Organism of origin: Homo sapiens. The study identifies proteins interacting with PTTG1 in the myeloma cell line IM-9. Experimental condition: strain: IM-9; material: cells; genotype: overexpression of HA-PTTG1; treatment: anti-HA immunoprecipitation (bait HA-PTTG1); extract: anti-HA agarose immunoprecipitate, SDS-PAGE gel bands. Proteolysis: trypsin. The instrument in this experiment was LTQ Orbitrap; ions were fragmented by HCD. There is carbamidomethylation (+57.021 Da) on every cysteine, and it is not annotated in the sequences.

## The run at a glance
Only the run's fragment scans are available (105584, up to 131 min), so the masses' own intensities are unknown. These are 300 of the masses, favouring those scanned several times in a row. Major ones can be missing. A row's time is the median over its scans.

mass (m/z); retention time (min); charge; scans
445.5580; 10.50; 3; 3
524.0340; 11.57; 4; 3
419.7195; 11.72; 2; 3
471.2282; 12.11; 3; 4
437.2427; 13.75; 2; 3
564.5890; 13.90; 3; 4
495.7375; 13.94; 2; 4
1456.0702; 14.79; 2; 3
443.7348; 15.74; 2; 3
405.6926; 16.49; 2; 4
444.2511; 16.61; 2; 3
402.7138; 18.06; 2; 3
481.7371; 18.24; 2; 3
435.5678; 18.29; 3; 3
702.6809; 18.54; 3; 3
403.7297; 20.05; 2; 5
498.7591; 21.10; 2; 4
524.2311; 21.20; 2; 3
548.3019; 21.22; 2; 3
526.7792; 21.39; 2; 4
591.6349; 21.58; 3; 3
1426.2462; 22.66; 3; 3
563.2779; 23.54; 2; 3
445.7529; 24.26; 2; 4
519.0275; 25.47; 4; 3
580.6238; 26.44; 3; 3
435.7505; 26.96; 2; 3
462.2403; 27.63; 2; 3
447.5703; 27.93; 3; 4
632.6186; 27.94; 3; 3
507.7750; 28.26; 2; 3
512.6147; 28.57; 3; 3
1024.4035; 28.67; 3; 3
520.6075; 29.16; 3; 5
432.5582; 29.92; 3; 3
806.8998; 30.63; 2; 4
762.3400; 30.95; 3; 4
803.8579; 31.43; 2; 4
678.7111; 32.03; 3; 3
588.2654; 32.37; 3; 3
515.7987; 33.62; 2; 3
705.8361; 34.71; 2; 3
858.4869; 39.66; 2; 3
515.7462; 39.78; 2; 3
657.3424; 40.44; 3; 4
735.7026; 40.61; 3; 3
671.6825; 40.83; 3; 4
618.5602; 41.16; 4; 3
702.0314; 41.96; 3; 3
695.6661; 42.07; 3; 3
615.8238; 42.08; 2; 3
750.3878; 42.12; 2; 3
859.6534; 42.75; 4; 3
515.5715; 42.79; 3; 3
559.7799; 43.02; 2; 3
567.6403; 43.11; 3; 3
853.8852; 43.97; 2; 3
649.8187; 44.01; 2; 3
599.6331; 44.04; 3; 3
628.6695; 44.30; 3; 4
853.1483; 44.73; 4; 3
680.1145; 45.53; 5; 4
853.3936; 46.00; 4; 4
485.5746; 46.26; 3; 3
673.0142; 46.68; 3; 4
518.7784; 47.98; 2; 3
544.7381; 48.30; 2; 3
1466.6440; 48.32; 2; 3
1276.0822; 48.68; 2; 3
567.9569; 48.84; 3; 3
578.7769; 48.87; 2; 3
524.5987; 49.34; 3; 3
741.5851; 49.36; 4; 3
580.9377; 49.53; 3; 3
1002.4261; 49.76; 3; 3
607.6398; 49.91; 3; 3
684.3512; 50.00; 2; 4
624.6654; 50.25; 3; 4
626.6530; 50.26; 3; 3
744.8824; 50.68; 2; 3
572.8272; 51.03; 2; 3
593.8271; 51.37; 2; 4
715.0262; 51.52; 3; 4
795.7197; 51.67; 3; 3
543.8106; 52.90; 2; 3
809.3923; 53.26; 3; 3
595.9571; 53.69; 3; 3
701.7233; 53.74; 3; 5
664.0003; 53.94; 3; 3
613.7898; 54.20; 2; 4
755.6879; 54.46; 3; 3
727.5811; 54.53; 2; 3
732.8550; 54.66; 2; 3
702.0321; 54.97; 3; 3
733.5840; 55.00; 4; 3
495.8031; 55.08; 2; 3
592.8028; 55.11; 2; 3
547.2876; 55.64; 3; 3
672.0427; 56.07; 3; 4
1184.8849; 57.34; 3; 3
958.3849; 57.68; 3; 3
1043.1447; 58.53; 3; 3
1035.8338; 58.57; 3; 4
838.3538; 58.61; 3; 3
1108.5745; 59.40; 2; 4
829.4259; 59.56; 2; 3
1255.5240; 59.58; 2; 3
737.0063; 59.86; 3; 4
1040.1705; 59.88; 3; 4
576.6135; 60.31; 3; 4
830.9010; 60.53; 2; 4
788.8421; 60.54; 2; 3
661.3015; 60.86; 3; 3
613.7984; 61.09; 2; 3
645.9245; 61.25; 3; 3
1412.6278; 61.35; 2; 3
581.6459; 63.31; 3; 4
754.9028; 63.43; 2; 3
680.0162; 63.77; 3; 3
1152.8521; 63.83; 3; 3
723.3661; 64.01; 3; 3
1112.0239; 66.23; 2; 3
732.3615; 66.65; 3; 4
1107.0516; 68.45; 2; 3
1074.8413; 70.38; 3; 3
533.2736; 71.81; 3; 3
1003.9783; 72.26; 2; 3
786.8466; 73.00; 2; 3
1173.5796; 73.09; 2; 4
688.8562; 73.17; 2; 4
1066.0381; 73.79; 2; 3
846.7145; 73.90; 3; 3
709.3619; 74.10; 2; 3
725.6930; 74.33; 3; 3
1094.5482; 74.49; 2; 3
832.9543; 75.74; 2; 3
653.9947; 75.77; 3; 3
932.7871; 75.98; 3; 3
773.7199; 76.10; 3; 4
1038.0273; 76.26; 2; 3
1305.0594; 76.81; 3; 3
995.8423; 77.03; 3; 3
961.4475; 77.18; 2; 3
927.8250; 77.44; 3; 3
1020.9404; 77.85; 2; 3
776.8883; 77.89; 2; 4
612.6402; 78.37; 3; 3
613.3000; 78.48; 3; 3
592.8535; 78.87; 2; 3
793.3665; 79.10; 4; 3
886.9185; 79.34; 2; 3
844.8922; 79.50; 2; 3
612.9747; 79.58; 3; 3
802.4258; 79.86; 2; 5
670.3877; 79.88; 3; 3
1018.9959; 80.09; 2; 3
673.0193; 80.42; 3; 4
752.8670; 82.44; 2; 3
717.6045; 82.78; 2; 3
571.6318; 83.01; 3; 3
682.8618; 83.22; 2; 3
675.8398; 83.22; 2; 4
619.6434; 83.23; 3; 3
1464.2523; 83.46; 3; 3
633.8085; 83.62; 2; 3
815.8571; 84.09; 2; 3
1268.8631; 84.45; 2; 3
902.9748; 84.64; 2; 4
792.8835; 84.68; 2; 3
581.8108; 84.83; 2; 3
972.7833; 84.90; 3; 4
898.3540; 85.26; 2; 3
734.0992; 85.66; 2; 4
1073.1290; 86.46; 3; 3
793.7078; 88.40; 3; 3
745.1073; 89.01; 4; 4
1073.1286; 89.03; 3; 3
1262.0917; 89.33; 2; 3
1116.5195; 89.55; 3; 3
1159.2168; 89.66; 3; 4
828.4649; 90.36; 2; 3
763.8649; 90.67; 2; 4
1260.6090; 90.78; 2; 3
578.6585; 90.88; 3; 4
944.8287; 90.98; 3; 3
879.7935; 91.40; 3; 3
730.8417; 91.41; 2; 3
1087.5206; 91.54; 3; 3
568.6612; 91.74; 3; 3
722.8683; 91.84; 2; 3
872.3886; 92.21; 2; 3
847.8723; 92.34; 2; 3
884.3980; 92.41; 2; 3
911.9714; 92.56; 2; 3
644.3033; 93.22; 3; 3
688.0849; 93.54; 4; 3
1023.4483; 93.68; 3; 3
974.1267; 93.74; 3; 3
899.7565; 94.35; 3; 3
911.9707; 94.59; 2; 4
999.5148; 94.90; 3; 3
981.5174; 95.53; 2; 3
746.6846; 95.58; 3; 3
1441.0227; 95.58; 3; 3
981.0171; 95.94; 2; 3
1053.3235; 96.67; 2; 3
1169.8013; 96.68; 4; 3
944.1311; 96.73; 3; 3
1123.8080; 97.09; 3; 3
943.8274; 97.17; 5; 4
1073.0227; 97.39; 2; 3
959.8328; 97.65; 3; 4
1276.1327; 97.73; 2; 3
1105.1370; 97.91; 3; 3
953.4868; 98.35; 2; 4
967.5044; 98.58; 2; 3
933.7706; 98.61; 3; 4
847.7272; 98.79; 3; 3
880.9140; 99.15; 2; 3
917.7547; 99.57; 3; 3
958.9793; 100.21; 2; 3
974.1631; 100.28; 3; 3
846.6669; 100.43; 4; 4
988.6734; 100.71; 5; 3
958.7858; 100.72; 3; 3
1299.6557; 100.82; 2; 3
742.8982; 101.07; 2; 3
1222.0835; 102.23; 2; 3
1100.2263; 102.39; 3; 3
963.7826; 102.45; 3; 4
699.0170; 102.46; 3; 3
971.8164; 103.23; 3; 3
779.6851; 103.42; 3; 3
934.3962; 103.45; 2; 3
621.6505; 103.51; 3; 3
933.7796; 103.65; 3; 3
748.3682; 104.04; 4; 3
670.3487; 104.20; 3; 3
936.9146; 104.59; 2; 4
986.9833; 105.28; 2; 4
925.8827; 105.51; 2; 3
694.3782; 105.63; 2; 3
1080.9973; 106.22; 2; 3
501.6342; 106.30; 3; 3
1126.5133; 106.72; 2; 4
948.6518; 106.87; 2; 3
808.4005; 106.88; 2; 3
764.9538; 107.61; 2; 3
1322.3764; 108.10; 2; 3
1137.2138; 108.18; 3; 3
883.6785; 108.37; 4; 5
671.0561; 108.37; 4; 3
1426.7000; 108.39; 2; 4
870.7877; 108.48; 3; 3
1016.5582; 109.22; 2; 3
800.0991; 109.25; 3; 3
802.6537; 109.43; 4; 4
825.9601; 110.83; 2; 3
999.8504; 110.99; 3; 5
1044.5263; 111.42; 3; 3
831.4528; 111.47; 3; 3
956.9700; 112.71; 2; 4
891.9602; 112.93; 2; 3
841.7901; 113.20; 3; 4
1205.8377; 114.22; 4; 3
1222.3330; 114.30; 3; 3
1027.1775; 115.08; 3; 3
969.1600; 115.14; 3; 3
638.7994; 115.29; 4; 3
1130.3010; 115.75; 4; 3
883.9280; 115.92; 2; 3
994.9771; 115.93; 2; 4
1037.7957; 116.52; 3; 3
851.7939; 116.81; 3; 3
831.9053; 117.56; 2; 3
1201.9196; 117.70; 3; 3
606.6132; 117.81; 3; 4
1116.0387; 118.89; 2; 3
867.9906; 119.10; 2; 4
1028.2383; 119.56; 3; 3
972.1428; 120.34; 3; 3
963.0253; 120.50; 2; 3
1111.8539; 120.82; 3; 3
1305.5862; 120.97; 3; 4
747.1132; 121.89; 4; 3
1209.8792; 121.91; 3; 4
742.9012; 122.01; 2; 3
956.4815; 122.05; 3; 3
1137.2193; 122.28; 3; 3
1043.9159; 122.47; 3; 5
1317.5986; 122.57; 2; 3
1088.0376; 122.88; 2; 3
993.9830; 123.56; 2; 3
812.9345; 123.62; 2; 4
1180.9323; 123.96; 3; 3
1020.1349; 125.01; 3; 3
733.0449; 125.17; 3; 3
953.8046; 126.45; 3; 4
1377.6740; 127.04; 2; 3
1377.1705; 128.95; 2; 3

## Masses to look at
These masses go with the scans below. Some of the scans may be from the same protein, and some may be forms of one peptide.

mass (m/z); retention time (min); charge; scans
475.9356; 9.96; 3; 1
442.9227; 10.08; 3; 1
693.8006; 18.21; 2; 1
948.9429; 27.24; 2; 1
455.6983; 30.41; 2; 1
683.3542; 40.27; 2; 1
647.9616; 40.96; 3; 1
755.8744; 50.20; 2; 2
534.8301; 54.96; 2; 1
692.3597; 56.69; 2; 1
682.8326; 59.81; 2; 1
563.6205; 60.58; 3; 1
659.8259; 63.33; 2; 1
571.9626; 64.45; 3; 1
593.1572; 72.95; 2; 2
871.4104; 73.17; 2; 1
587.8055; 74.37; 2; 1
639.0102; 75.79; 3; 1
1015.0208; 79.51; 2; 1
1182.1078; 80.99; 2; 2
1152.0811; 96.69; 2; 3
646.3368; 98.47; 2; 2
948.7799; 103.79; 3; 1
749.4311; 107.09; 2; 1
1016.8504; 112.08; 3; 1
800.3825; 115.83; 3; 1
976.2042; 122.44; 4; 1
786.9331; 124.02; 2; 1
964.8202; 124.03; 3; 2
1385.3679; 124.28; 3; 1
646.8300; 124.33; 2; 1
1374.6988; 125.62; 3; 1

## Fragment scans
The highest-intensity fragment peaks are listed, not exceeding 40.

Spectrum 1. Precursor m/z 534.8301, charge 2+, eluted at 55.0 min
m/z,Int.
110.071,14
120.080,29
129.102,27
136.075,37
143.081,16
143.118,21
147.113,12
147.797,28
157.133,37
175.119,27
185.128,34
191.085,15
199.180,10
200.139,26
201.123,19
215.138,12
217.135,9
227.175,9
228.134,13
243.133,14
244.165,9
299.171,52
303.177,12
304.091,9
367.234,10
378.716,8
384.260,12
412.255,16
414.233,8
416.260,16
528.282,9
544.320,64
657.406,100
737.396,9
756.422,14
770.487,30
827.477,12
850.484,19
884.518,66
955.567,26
Interpretation: LANLLQIQR (99%)
From: RNA transcription, translation and transport factor protein (RTRAF, Q9Y224)
What each peak is: y(5) = 657.406 | y(4) = 544.320 | b(3) = 299.171 | a(2) = 157.133 | b(2) = 185.128 | y(6) = 770.487 | y(1) = 175.119 | NL-28 internal = 200.139 | y(8) = 955.567 | y(3) = 416.260 | b(4) = 412.255 | NL internal = 228.134 | y(2) = 303.177 | a(4) = 384.260 | LL-28 internal = 199.180 | LL internal = 227.175

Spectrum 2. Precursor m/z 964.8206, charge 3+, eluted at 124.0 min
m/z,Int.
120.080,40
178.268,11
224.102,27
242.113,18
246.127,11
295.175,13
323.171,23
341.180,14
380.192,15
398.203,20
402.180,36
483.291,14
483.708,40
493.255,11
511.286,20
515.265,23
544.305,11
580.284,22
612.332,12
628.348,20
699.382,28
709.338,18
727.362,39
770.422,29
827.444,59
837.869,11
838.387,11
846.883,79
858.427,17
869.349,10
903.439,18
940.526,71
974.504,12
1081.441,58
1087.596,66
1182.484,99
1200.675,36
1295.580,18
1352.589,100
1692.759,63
Interpretation: CLQILAAGLFLPGSVGITDPCESGNFR (99%)
From: Interleukin enhancer-binding factor 2 (ILF2, Q12905)
What each peak is: y(12) = 1352.589 | y(10) = 1182.484 | y(16)(2+) = 846.883 | b(9) = 940.526 | b(10) = 1087.596 | y(16) = 1692.759 | b(8) = 827.444 | y(9) = 1081.441 | imm. F = 120.080 | y(8)(2+) = 483.708 | b(3) = 402.180 | b(11) = 1200.675 | b(7) = 770.422 | b(6) = 699.382 | PGS-18 internal = 224.102 | b(4) = 515.265 | y(5) = 580.284 | b(5) = 628.348 | PGSVG internal = 398.203 | PGSVGI internal = 511.286 | PGS internal = 242.113 | PGSV internal = 341.180 | y(4) = 493.255 | a(2) = 246.127 | y(7) = 869.349

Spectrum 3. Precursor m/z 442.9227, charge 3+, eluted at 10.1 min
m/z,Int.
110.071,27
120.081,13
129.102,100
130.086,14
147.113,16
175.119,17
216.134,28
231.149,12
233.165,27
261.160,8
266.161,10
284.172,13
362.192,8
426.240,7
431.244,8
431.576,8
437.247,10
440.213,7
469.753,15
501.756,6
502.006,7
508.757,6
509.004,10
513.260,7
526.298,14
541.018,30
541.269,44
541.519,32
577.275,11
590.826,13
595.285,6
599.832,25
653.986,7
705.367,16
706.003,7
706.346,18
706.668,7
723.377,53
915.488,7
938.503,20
Interpretation: KFISKPNEVHK (99%)
What each peak is: y(1)-18 = 129.102 | y(6) = 723.377 | SK internal = 216.134 | imm. H = 110.071 | FI-28 internal = 233.165 | y(10)(2+) = 599.832 | y(8) = 938.503 | y(6)-17 = 706.346 | y(6)-18 = 705.367 | y(1) = 147.113 | y(8)(2+) = 469.753 | y(9)(2+) = 526.298 | y(1)-17 = 130.086 | b(10)(2+) = 590.826 | imm. F = 120.081 | y(2) = 284.172 | PNEVH internal = 577.275 | y(2)-18 = 266.161 | prec-17(3+) = 437.247 | y(6)(2+) = 362.192 | FI internal = 261.160 | PNEV internal = 440.213 | y(7)(2+) = 426.240

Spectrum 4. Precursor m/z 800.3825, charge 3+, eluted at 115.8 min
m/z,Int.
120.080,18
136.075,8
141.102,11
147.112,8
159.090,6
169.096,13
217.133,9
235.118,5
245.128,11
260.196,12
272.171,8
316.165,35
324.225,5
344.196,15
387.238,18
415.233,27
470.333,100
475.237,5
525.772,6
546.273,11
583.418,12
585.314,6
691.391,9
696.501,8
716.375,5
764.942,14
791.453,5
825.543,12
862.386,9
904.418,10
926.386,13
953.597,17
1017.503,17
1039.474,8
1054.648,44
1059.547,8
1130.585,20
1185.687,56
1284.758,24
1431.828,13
Interpretation: PFVPHIPFDFYLCEM(+15.99)AFPR (90%)
From: Interleukin enhancer-binding factor 2 (ILF2, Q12905)
What each peak is: imm. F = 120.080 | b(3) = 344.196 | y(7) = 926.386 | b(2) = 245.128 | a(2) = 217.133 | b(6) = 691.391 | y(7)-64 = 862.386 | imm. Y = 136.075 | y(2) = 272.171 | y(8) = 1039.474 | b(9)(2+) = 525.772

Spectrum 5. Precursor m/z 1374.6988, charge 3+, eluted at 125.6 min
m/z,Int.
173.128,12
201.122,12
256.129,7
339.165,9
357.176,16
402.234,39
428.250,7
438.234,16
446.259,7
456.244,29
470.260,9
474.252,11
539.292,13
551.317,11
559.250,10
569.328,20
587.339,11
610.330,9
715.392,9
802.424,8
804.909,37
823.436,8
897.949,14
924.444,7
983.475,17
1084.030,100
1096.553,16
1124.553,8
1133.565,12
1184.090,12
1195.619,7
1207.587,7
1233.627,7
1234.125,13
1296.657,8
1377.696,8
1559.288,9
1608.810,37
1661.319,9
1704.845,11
Interpretation: TVSSVLQSGFYSLSSLVTVPSSTWPSQTVICNVAHPASK (99%)
What each peak is: y(20)(2+) = 1084.030 | y(4) = 402.234 | y(15) = 1608.810 | y(15)(2+) = 804.909 | b(5)-18 = 456.244 | b(6)-18 = 569.328 | y(9) = 983.475 | b(4)-18 = 357.176 | y(10) = 1096.553 | y(16)(2+) = 897.949 | y(5) = 539.292 | y(23)(2+) M+1 = 1234.125 | b(2) = 201.122 | a(2) = 173.128 | y(22)(2+) = 1184.090 | y(21)(2+) = 1133.565 | b(5) = 474.252 | b(6) = 587.339 | PSSTW internal = 559.250 | y(6) = 610.330 | b(7) = 715.392 | y(12) = 1296.657 | y(21)-18(2+) = 1124.553 | y(8) = 823.436 | b(8) = 802.424 | PAS internal = 256.129 | y(11) = 1195.619 | a(5) = 446.259 | y(23)(2+) = 1233.627 | SVLQ internal = 428.250

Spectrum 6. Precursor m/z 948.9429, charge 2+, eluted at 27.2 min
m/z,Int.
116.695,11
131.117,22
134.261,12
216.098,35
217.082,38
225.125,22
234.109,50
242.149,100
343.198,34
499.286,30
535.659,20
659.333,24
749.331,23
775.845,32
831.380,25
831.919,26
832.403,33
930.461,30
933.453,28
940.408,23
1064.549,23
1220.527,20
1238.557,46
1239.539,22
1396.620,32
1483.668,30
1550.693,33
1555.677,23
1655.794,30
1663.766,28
Interpretation: LQTASDESYKDPTNIQS (90%)
From: Spectrin alpha chain, non-erythrocytic 1 (SPTAN1, Q13813)
What each peak is: b(2) = 242.149 | y(2) = 234.109 | b(11) = 1238.557 | y(2)-17 = 217.082 | y(2)-18 = 216.098 | b(3) = 343.198 | b(15)(2+) = 832.403 | b(14) = 1550.693 | y(12) = 1396.620 | b(14)(2+) = 775.845 | y(13) = 1483.668 | b(15) = 1663.766 | y(6) = 659.333 | b(2)-17 = 225.125 | b(11)-18 = 1220.527

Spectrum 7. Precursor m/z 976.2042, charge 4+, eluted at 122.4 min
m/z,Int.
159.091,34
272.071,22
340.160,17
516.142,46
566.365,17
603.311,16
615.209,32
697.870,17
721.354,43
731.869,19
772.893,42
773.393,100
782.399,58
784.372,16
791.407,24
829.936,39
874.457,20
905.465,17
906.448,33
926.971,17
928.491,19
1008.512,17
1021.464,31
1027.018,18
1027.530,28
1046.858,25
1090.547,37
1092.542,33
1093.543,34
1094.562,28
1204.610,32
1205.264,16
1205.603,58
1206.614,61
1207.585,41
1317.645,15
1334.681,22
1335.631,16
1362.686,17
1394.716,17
Interpretation: ECEDVMDWIN(+0.98)DKEAIVTSEELGQDLEHVEVLQK (50%)
From: Spectrin alpha chain, non-erythrocytic 1 (SPTAN1, Q13813), if the peptide is right
What each peak is: b(4)-18 = 516.142 | y(28)(3+) = 1090.547 | imm. W = 159.091 | b(5)-18 = 615.209 | y(27)(3+) = 1046.858 | b(2)-18 = 272.071 | y(15)-18(2+) = 874.457 | y(18)(2+) = 1027.018 | y(24)(2+) = 1362.686 | y(16)(2+) = 926.971 | y(12)(2+) = 697.870 | y(26)(3+) = 1008.512 | y(12) = 1394.716

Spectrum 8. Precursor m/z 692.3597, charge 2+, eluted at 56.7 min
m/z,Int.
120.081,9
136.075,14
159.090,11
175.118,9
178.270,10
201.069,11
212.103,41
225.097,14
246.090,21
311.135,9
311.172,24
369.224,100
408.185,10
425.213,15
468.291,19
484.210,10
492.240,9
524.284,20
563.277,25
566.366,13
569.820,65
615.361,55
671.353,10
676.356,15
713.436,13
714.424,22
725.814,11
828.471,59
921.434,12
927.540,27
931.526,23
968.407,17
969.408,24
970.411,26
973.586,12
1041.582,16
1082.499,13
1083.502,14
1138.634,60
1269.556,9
Interpretation: MNPNVNVFVPPR (99%)
What each peak is: y(3) = 369.224 | y(10)(2+) = 569.820 | y(10) = 1138.634 | y(7) = 828.471 | y(5) = 615.361 | NP internal = 212.103 | y(8) = 927.540 | PNV internal = 311.172 | y(6) = 714.424 | b(2) = 246.090 | PNVNV internal = 524.284 | y(4) = 468.291 | y(9) = 1041.582 | NPNV internal = 425.213 | PNVNVF internal = 671.353 | imm. F = 120.081 | y(1) = 175.118

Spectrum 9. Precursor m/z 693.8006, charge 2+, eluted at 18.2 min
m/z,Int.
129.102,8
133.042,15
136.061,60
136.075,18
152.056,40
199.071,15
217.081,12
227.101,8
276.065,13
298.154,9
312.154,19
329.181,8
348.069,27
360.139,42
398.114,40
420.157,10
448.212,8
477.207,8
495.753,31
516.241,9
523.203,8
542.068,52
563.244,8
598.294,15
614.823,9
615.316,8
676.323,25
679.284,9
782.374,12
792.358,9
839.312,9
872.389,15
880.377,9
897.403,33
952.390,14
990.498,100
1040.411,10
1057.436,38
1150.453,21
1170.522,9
Interpretation: ESLCDSPHQNLS (90%)
From: U2 snRNP-associated SURP motif-containing protein (U2SURP, O15042)
What each peak is: y(9) = 1057.436 | y(8) = 897.403 | b(10)-18 = 1150.453 | b(3)-18 = 312.154 | imm. C(cam) = 133.042 | y(5) = 598.294 | b(2)-18 = 199.071 | y(7) = 782.374 | b(2) = 217.081 | y(9)-17 = 1040.411 | y(10) = 1170.522 | y(8)-17 = 880.377

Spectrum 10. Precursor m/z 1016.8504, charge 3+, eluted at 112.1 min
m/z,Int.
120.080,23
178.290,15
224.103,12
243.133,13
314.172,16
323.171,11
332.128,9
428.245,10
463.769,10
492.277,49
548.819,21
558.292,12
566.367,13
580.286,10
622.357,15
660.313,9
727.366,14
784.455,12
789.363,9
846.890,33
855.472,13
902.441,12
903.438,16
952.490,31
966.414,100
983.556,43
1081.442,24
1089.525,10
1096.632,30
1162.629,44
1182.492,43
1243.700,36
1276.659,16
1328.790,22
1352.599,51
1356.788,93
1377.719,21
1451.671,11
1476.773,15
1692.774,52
Compared with scan 2, the neutral mass is about 156.09 Da heavier. Recurring here: scan 2's y(5), y(9), y(10), y(12), y(16) and y(16)(2+). Moved by the same mass: that scan's b(5) to 784.455 (b(6) here), b(8) to 983.556 (b(9) here), b(9) to 1096.632 (b(10) here), b(10) to 1243.700 (b(11) here), b(11) to 1356.788 (b(12) here).
Interpretation: RCLQILAAGLFLPGSVGITDPCESGNFR (99%)
From: Interleukin enhancer-binding factor 2 (ILF2, Q12905)
What each peak is: y(8) = 966.414 | b(12) = 1356.788 | y(16) = 1692.774 | y(12) = 1352.599 | b(9)(2+) = 492.277 | b(9) = 983.556 | y(10) = 1182.492 | b(11) = 1243.700 | y(16)(2+) = 846.890 | b(10) = 1096.632 | y(9) = 1081.442 | imm. F = 120.080 | a(12) = 1328.790 | b(10)(2+) = 548.819 | y(17)(2+) = 903.438 | b(11)(2+) = 622.357 | b(4) = 558.292 | b(6) = 784.455 | y(13) = 1451.671 | y(5) = 580.286 | b(7)(2+) = 428.245 | b(8)(2+) = 463.769 | y(15)-18(2+) = 789.363

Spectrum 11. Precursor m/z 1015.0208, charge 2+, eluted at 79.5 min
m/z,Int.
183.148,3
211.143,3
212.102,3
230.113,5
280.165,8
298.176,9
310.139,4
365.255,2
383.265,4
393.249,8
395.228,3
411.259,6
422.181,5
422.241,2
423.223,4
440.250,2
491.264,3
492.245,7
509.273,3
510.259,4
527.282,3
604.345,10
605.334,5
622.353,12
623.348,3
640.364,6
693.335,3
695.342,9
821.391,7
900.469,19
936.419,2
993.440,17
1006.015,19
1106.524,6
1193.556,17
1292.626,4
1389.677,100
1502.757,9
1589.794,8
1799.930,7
Interpretation: QTPLSLPVSLGDQASISCR (99%)
What each peak is: y(13) = 1389.677 | y(17)(2+) = 900.469 | prec-18(2+) = 1006.015 | y(9) = 993.440 | y(11) = 1193.556 | b(6)-18 = 622.353 | PLS internal = 298.176 | y(13)(2+) = 695.342 | y(14) = 1502.757 | PLS-18 internal = 280.165 | y(15) = 1589.794 | y(7) = 821.391 | y(17) = 1799.930 | y(10) = 1106.524 | b(6) = 640.364 | PLSL internal = 411.259 | y(3) = 422.181 | b(2) = 230.113 | y(12) = 1292.626 | b(4)-17 = 423.223 | b(3)-17 = 310.139 | b(5)-17 = 510.259 | b(5)-18 = 509.273 | b(5) = 527.282 | PL internal = 211.143 | PL-28 internal = 183.148 | y(6) = 693.335 | b(2)-18 = 212.102 | y(8) = 936.419 | b(4)-18 = 422.241 | b(4) = 440.250

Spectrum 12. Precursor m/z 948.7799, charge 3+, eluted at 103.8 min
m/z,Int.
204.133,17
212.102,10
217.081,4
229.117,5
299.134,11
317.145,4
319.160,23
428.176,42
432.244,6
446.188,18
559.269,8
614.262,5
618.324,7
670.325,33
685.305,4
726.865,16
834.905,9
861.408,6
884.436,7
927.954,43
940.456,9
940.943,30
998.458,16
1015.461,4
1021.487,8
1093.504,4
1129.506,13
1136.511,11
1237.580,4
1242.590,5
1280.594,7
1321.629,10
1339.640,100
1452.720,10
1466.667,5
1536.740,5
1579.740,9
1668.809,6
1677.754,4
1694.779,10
Interpretation: none found

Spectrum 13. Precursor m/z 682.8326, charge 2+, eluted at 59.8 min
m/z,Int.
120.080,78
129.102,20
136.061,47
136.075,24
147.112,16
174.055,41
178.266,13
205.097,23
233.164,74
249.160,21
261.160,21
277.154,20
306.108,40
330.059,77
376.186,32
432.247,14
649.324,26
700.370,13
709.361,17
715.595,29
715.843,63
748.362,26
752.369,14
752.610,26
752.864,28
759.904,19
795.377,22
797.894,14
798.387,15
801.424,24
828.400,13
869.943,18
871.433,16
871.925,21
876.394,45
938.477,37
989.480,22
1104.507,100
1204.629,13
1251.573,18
Interpretation: IFDIDEAEEGVK (99%)
From: Eukaryotic translation initiation factor 2 subunit 2 (EIF2S2, P20042)
What each peak is: y(10) = 1104.507 | imm. F = 120.080 | a(2) = 233.164 | y(8) = 876.394 | b(3) = 376.186 | y(9) = 989.480 | b(2) = 261.160 | y(1)-18 = 129.102 | y(11) = 1251.573 | y(1) = 147.112 | y(4) = 432.247

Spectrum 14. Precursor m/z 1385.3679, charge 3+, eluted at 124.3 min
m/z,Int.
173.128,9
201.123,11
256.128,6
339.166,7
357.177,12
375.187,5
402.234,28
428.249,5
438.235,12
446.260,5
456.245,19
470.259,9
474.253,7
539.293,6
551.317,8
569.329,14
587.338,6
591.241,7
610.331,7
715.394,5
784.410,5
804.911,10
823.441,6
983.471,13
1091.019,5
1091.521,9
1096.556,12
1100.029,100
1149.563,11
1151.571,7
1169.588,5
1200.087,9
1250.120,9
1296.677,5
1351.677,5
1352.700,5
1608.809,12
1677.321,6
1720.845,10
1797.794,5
Interpretation: TVSSVLQSGFYSLSSLVTVPSSTW(+31.99)PSQTVICNVAHPASK (35%)
What each peak is: y(20)(2+) = 1100.029 | y(4) = 402.234 | b(5)-18 = 456.245 | b(6)-18 = 569.329 | y(9) = 983.471 | b(4)-18 = 357.177 | y(10) = 1096.556 | y(15) = 1608.809 | y(21)(2+) = 1149.563 | b(2) = 201.123 | y(15)(2+) = 804.911 | y(20)-17(2+) = 1091.521 | y(22)(2+) = 1200.087 | a(2) = 173.128 | b(5) = 474.253 | PSSTW(+31.99) internal = 591.241 | b(11)-18 = 1151.571 | y(6) = 610.331 | y(5) = 539.293 | PAS internal = 256.128 | y(8) = 823.441 | b(6) = 587.338 | b(11) = 1169.588 | b(4) = 375.187 | b(7) = 715.394 | b(13)-18 = 1351.677 | a(5) = 446.260 | y(12) = 1296.677 | y(20)-18(2+) = 1091.019 | SVLQ internal = 428.249

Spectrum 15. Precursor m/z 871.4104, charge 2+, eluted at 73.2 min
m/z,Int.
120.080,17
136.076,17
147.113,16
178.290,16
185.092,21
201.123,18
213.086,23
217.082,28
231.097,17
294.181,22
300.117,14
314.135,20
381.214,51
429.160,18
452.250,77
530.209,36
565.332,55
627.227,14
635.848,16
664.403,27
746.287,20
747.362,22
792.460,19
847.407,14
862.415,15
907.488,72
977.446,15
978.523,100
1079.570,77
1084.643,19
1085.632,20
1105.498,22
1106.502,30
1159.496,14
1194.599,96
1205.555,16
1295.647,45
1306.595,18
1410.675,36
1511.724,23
Interpretation: ETTDTDTADQVIASFK (99%)
From: Alpha-actinin-4 (ACTN4, O43707)
What each peak is: y(9) = 978.523 | y(11) = 1194.599 | y(4) = 452.250 | y(10) = 1079.570 | y(8) = 907.488 | y(5) = 565.332 | y(3) = 381.214 | y(12) = 1295.647 | b(5)-18 = 530.209 | y(13) = 1410.675 | TD internal = 217.082 | y(6) = 664.403 | y(14) = 1511.724 | b(2)-18 = 213.086 | y(2) = 294.181 | y(14)-18(2+) = 747.362 | b(3)-18 = 314.135 | b(7)-18 = 746.287 | y(7) = 792.460 | b(4)-18 = 429.160 | imm. F = 120.080 | b(2) = 231.097 | y(1) = 147.113

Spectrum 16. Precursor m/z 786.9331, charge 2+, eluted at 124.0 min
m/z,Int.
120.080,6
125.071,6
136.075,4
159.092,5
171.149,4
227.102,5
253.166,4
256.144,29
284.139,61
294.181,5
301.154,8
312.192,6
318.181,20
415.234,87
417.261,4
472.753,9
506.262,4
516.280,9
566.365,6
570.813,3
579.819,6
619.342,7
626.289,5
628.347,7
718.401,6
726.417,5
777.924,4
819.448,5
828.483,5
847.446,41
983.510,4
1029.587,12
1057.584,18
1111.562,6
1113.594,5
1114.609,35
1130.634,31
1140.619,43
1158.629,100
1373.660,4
Interpretation: IRFPGFEPLTPWI (99%)
From: Interleukin enhancer-binding factor 2 (ILF2, Q12905)
What each peak is: b(10) = 1158.629 | y(3) = 415.234 | PW internal = 284.139 | b(10)-18 = 1140.619 | b(7) = 847.446 | a(10) = 1130.634 | PW-28 internal = 256.144 | y(2) = 318.181 | b(9) = 1057.584 | a(9) = 1029.587 | y(4) = 516.280 | b(8)(2+) = 472.753 | b(11)-18(2+) = 619.342 | b(11)(2+) = 628.347 | imm. F = 120.080 | PLT internal = 312.192 | b(6) = 718.401 | b(10)(2+) = 579.819 | PLT-18 internal = 294.181 | EP internal = 227.102 | a(7) = 819.448 | imm. W = 159.092 | y(6) = 726.417 | prec-18(2+) = 777.924 | b(3) = 417.261 | b(2)-17 = 253.166 | b(10)-18(2+) = 570.813

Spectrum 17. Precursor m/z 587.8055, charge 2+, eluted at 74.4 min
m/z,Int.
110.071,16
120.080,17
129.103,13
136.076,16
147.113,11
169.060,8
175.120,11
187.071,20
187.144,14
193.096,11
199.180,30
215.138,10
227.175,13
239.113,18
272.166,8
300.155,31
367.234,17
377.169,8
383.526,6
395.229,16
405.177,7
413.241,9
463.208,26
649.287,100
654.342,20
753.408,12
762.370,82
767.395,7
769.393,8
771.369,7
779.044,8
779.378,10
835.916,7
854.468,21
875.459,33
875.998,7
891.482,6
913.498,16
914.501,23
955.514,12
Interpretation: EGLLLWCQR (95%)
From: Alpha-actinin-4 (ACTN4, O43707) (or a close relative)
What each peak is: y(4) = 649.287 | y(5) = 762.370 | y(6) = 875.459 | b(3) = 300.155 | LL-28 internal = 199.180 | y(3) = 463.208 | b(2) = 187.071 | b(4)-18 = 395.229 | LL internal = 227.175 | y(1) = 175.120 | b(4) = 413.241 | a(3) = 272.166 | b(2)-18 = 169.060

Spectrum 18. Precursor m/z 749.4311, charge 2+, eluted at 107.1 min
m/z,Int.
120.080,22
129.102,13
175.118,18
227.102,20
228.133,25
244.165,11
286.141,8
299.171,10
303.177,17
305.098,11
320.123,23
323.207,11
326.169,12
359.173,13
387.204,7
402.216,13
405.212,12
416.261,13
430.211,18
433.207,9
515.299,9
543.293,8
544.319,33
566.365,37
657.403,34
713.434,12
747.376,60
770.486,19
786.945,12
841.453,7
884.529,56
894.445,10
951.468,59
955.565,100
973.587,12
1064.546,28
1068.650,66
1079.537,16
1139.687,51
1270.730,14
Against scan 1, this peptide measures about 429.20 Da heavier. The peaks in common include that scan's y(1), y(2), y(3), y(4), y(5), y(6) and y(8). Shifted by that mass: that scan's b(4) to 841.453 (b(9) here).
Interpretation: AGVMALANLLQIQR (99%)
From: RNA transcription, translation and transport factor protein (RTRAF, Q9Y224)
What each peak is: y(8) = 955.565 | y(9) = 1068.650 | y(7) = 884.529 | y(10) = 1139.687 | y(5) = 657.403 | y(4) = 544.319 | b(3) = 228.133 | y(6) = 770.486 | b(5) = 430.211 | y(1) = 175.118 | y(2) = 303.177 | y(11) = 1270.730 | b(4) = 359.173 | y(3) = 416.261 | a(5) = 402.216 | LAN internal = 299.171 | a(6) = 515.299 | b(6) = 543.293 | b(9) = 841.453 | MALA internal = 387.204

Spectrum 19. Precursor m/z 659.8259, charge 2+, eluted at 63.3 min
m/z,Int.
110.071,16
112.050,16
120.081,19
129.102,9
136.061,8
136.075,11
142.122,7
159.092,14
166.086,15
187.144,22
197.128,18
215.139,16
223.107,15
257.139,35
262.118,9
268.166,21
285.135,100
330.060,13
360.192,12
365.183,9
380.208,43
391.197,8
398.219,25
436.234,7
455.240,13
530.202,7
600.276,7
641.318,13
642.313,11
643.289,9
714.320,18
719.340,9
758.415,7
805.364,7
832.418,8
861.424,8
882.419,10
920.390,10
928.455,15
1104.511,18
Interpretation: LTALDYHNPAGF (99%)
From: RNA transcription, translation and transport factor protein (RTRAF, Q9Y224)
What each peak is: a(2) = 187.144 | b(3)-18 = 268.166 | imm. F = 120.081 | y(10) = 1104.511 | b(2)-18 = 197.128 | imm. H = 110.071 | b(2) = 215.139 | b(8) = 928.455 | y(2) = 223.107 | y(1) = 166.086 | imm. Y = 136.075 | y(8) = 920.390 | y(4) = 391.197 | y(7) = 805.364 | DYHN internal = 530.202

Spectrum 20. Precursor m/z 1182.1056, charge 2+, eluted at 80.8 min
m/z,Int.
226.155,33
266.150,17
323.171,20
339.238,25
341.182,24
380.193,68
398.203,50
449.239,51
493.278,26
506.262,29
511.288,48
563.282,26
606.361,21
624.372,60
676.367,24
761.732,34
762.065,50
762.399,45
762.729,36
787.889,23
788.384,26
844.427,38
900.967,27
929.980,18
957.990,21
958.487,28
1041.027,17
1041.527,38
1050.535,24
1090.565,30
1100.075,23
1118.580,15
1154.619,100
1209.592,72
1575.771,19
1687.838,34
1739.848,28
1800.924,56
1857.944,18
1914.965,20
Interpretation: IPKPSTPPGSSCPPGNILGGPSVF (90%)
What each peak is: y(12) = 1154.619 | b(12) = 1209.592 | b(6) = 624.372 | b(18) = 1800.924 | y(4) = 449.239 | PKPST internal = 511.288 | b(22)-17(2+) = 1041.527 | b(17)(2+) = 844.427 | b(17) = 1687.838 | PK internal = 226.155 | b(23)-18(2+) = 1090.565 | y(5) = 506.262 | y(18) = 1739.848 | b(20)(2+) M+1 = 958.487 | b(18)(2+) = 900.967 | y(6) = 563.282 | b(16)(2+) M+1 = 788.384 | b(3) = 339.238 | GPSV internal = 341.182 | y(7) = 676.367 | b(16)(2+) = 787.889 | b(6)-18 = 606.361 | b(20)(2+) = 957.990 | b(20) = 1914.965 | b(19) = 1857.944 | b(22)-18(2+) = 1041.027

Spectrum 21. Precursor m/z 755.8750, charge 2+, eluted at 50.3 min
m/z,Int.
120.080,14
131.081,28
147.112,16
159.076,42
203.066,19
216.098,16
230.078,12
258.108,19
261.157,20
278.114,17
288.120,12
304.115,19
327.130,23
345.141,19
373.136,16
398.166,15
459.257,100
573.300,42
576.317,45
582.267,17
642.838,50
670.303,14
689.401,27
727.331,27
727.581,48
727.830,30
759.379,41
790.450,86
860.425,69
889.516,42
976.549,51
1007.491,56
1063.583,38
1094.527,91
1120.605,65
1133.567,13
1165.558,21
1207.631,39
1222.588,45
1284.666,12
Interpretation: SDTSGSSVTLGCLVK (99%)
What each peak is: y(7) = 790.450 | y(11) = 1120.605 | y(9) = 976.549 | y(5) = 576.317 | y(8) = 889.516 | y(12) = 1207.631 | y(10) = 1063.583 | y(6) = 689.401 | b(3) = 304.115 | b(2) = 203.066 | b(4)-18 = 373.136 | y(1) = 147.112

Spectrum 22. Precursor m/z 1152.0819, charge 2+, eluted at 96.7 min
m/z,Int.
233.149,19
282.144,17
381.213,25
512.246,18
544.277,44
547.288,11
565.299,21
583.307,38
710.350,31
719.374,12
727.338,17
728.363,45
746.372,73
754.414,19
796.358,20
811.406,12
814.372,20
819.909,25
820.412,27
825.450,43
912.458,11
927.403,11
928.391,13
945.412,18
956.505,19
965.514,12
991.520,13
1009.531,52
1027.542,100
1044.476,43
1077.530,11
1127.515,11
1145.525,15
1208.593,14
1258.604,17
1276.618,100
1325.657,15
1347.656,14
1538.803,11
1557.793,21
Interpretation: TTPPSVYPLAPGSAAQTNSMVTL (90%)
What each peak is: b(10) = 1027.542 | y(13) = 1276.618 | b(7) = 746.372 | b(10)-18 = 1009.531 | b(7)-18 = 728.363 | PPSVY internal = 544.277 | b(6) = 583.307 | PPSV internal = 381.213 | b(6)-18 = 565.299 | y(16) = 1557.793 | y(2) = 233.149 | b(9) = 956.505 | PGSAAQ internal = 512.246 | y(13)-18 = 1258.604 | b(3)-18 = 282.144 | y(14) = 1347.656

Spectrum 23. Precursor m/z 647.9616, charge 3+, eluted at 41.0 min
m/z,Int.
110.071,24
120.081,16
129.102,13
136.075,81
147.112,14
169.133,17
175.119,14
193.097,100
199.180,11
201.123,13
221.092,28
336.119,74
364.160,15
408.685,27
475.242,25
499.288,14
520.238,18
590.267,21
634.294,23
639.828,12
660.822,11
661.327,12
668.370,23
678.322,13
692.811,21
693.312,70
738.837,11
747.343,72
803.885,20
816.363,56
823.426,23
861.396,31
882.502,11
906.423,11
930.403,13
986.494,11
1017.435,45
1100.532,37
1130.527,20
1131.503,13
Interpretation: GYDLPEHISNPEDYHR (99%)
From: Interferon regulatory factor 4 (IRF4, Q15306)
What each peak is: a(2) = 193.097 | imm. Y = 136.075 | b(3) = 336.119 | y(12)(2+) = 747.343 | y(6) = 816.363 | y(8) = 1017.435 | y(14)(2+) = 861.396 | b(2) = 221.092 | y(6)(2+) = 408.685 | y(3) = 475.242 | imm. H = 110.071 | y(10)(2+) = 634.294 | y(4) = 590.267 | y(13)(2+) = 803.885 | y(9) = 1130.527 | PEH internal = 364.160 | y(1) = 175.119 | IS internal = 201.123 | y(7) = 930.403 | PEHISN internal = 678.322

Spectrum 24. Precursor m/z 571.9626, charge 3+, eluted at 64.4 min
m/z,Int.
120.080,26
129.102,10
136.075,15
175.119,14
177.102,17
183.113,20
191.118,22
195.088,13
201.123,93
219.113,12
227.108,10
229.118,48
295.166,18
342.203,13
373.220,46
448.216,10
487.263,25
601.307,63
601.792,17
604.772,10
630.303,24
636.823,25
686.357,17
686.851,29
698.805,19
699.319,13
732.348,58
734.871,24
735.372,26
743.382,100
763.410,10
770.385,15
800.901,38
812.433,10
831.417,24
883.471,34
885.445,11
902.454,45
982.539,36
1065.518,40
Interpretation: LDLLGHYAVMNNPTR (99%)
From: Interleukin enhancer-binding factor 2 (ILF2, Q12905)
What each peak is: y(13)(2+) = 743.382 | a(2) = 201.123 | y(5) = 601.307 | y(6) = 732.348 | b(2) = 229.118 | y(3) = 373.220 | y(8) = 902.454 | y(9) = 1065.518 | y(14)(2+) = 800.901 | b(9) = 982.539 | b(8) = 883.471 | y(12)(2+) = 686.851 | y(13)-17(2+) M+1 = 735.372 | y(4) = 487.263 | y(13)-17(2+) = 734.871 | y(7) = 831.417 | y(11)(2+) = 630.303 | y(10)(2+) = 601.792 | b(14)(2+) = 770.385 | imm. Y = 136.075 | y(1) = 175.119 | GH internal = 195.088 | b(3) = 342.203 | b(7) = 812.433

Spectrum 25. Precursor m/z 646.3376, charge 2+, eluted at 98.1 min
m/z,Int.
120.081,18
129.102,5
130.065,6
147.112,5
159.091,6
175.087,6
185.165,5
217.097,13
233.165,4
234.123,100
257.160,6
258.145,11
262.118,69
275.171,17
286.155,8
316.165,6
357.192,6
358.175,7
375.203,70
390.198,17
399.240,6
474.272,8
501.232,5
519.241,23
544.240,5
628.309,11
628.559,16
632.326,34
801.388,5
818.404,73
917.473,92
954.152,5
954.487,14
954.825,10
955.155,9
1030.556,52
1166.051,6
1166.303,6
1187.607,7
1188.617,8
Interpretation: NFIVWLEDQK (99%)
From: RNA transcription, translation and transport factor protein (RTRAF, Q9Y224)
What each peak is: a(2) = 234.123 | y(7) = 917.473 | y(6) = 818.404 | b(3) = 375.203 | b(2) = 262.118 | y(8) = 1030.556 | y(5) = 632.326 | y(4) = 519.241 | imm. F = 120.081 | y(2) = 275.171 | y(3) = 390.198 | y(2)-17 = 258.145 | b(4) = 474.272 | VW internal = 286.155 | b(3)-17 = 358.175 | IVW internal = 399.240 | b(3)-18 = 357.192 | y(2)-18 = 257.160 | imm. W = 159.091 | y(1) = 147.112 | WLED internal = 544.240 | y(4)-18 = 501.232 | y(1)-18 = 129.102

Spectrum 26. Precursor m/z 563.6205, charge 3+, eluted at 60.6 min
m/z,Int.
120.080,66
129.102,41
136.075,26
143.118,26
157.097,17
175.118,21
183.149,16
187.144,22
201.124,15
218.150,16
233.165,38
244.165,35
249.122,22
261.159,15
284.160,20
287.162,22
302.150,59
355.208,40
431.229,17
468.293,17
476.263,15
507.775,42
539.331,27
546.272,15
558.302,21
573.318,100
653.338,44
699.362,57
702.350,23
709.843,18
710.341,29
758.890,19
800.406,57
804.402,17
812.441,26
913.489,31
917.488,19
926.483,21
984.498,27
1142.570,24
Interpretation: none found

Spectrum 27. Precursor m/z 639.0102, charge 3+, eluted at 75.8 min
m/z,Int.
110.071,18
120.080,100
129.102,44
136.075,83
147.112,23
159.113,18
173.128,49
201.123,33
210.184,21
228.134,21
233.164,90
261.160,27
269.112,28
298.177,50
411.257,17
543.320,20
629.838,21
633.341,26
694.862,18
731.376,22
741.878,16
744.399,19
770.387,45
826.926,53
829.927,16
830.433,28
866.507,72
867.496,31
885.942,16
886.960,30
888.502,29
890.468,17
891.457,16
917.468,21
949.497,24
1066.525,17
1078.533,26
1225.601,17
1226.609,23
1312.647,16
Interpretation: KQVEELYHSLLELGEK (55%)
From: Spectrin alpha chain, non-erythrocytic 1 (SPTAN1, Q13813), if the peptide is right
What each peak is: b(2)-18(2+) = 120.080 | imm. Y = 136.075 | y(1)-18 = 129.102 | y(8) = 888.502 | y(14)(2+) M+1 = 830.433 | prec-17(3+) = 633.341 | y(1) = 147.112 | imm. H = 110.071 | b(7) = 890.468 | y(14)(2+) = 829.927

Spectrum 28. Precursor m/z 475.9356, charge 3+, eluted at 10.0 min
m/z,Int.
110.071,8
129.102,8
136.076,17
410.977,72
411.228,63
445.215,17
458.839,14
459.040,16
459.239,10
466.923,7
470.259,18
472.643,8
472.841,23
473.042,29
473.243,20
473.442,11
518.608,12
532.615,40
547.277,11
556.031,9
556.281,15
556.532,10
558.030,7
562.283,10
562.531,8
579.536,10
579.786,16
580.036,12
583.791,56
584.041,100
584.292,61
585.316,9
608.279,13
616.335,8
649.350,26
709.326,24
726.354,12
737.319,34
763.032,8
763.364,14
Interpretation: KQRPQATAEQIR (65%)
From: Ubiquitin-associated protein 2-like (UBAP2L, Q14157), if the peptide is right
What each peak is: y(11)(2+) = 649.350 | prec-17(3+) = 470.259 | y(10)(2+) = 585.316 | y(5) = 616.335

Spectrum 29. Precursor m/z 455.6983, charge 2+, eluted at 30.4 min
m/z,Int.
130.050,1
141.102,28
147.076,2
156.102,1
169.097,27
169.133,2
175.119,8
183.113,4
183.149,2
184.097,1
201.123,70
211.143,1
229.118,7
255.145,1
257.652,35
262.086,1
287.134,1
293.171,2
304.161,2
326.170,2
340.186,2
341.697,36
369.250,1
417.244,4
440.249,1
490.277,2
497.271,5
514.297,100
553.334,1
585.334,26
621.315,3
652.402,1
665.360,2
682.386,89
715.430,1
Interpretation: CEMAFPR (55%)
From: Interleukin enhancer-binding factor 2 (ILF2, Q12905), if the peptide is right
What each peak is: y(1) = 175.119 | y(5) = 621.315 | y(4) = 490.277 | a(2) = 262.086 | y(2)-17 = 255.145

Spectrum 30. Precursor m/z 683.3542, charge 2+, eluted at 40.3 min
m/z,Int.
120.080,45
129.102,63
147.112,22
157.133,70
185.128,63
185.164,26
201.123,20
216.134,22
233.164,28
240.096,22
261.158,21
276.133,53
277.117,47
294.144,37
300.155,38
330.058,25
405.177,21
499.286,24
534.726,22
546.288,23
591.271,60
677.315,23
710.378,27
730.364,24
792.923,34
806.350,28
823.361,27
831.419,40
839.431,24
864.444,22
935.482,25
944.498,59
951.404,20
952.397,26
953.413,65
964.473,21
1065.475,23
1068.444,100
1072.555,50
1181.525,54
Interpretation: SKLGESQTLQQF (90%)
From: Spectrin alpha chain, non-erythrocytic 1 (SPTAN1, Q13813)
What each peak is: b(9) = 944.498 | y(2)-18 = 276.133 | b(10) = 1072.555 | y(2)-17 = 277.117 | imm. F = 120.080 | b(8) = 831.419 | LGE internal = 300.155 | y(2) = 294.144 | b(7) = 730.364 | b(2) = 216.134 | y(3)-17 = 405.177

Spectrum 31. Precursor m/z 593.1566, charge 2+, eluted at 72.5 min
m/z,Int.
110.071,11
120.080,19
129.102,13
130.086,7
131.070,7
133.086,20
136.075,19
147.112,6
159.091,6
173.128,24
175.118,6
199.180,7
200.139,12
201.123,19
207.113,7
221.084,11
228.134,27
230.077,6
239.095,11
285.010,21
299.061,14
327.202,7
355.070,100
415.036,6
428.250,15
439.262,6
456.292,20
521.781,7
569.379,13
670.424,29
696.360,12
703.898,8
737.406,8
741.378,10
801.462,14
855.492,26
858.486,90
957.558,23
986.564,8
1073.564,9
Interpretation: no reliable match

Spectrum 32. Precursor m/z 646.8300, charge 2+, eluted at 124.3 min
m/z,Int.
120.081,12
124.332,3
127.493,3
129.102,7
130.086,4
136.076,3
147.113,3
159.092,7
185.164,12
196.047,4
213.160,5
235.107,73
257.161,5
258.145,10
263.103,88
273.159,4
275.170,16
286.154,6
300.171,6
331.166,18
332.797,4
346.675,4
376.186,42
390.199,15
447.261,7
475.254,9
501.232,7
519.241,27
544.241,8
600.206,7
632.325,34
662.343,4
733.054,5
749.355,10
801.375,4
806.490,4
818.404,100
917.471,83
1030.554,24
Compared with scan 25, this peptide measures about 0.98 Da heavier. Shared peaks include scan 25's y(1), y(2), y(3), y(4), y(5), y(6), y(7) and y(8). Shifted by that mass: scan 25's b(2) to 263.103, b(3) to 376.186, b(4) to 475.254.
Interpretation: N(+0.98)FIVWLEDQK (98%)
From: RNA transcription, translation and transport factor protein (RTRAF, Q9Y224)
What each peak is: y(6) = 818.404 | b(2) = 263.103 | y(7) = 917.471 | a(2) = 235.107 | b(3) = 376.186 | y(5) = 632.325 | y(4) = 519.241 | y(8) = 1030.554 | y(2) = 275.170 | y(3) = 390.199 | IV-28 internal = 185.164 | imm. F = 120.081 | y(2)-17 = 258.145 | b(4) = 475.254 | WLED internal = 544.241 | y(4)-18 = 501.232 | a(4) = 447.261 | imm. W = 159.092 | y(1)-18 = 129.102 | VW internal = 286.154 | WL internal = 300.171 | IV internal = 213.160 | y(2)-18 = 257.161 | y(1)-17 = 130.086 | y(6)-17 = 801.375 | y(1) = 147.113

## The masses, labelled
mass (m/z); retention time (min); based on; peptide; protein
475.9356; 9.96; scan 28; KQRPQATAEQIR (uncertain); UBAP2L, if the peptide is right
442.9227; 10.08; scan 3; KFISKPNEVHK; -
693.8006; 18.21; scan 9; ESLCDSPHQNLS; U2SURP
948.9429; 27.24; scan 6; LQTASDESYKDPTNIQS; SPTAN1
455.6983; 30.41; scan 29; CEMAFPR (uncertain); ILF2, if the peptide is right
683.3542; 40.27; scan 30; SKLGESQTLQQF; SPTAN1
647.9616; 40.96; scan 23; GYDLPEHISNPEDYHR; IRF4
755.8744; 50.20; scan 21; SDTSGSSVTLGCLVK; -
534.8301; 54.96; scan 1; LANLLQIQR; RTRAF
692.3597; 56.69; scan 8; MNPNVNVFVPPR; -
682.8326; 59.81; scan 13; IFDIDEAEEGVK; EIF2S2
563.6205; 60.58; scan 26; unknown; -
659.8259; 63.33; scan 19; LTALDYHNPAGF; RTRAF
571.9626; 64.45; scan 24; LDLLGHYAVMNNPTR; ILF2
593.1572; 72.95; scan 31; unknown; -
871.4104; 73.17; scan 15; ETTDTDTADQVIASFK; ACTN4
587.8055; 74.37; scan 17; EGLLLWCQR; ACTN4 (or a close relative)
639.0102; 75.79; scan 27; KQVEELYHSLLELGEK (uncertain); SPTAN1, if the peptide is right
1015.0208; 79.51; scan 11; QTPLSLPVSLGDQASISCR; -
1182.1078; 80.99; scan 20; IPKPSTPPGSSCPPGNILGGPSVF; -
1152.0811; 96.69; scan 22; TTPPSVYPLAPGSAAQTNSMVTL; -
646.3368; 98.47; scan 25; NFIVWLEDQK; RTRAF
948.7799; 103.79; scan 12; unknown; -
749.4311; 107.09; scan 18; AGVMALANLLQIQR; RTRAF
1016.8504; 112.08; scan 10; RCLQILAAGLFLPGSVGITDPCESGNFR; ILF2
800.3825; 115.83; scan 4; PFVPHIPFDFYLCEM(+15.99)AFPR; ILF2
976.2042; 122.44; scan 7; ECEDVMDWIN(+0.98)DKEAIVTSEELGQDLEHVEVLQK (uncertain); SPTAN1, if the peptide is right
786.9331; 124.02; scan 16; IRFPGFEPLTPWI; ILF2
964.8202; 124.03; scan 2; CLQILAAGLFLPGSVGITDPCESGNFR; ILF2
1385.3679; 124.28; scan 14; TVSSVLQSGFYSLSSLVTVPSSTW(+31.99)PSQTVICNVAHPASK (only a guess); -
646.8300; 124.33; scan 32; N(+0.98)FIVWLEDQK; RTRAF
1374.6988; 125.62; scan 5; TVSSVLQSGFYSLSSLVTVPSSTWPSQTVICNVAHPASK; -

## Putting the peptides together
- Scans 1, 18, 19, 25 and 32: 4 peptides of RNA transcription, translation and transport factor protein (RTRAF, Q9Y224). These scans cover residues 6-17, 27-36 and 132-145 of its 244 residues.
- Scans 2, 4, 10, 16 and 24: 5 peptides of Interleukin enhancer-binding factor 2 (ILF2, Q12905). These scans cover residues 25-43, 232-259 and 270-297 of its 390 residues. Scan 29 may belong here too.
- Scans 6 and 30: 2 peptides of Spectrin alpha chain, non-erythrocytic 1 (SPTAN1, Q13813). These scans cover residues 1545-1556 and 1571-1587 of its 2472 residues. Scans 7 and 27 may belong here too.
- Scans 15 and 17: 2 peptides of Alpha-actinin-4 (ACTN4, O43707). These scans cover residues 167-175 and 838-853 of its 911 residues. 1 of the peptides could also come from a close relative.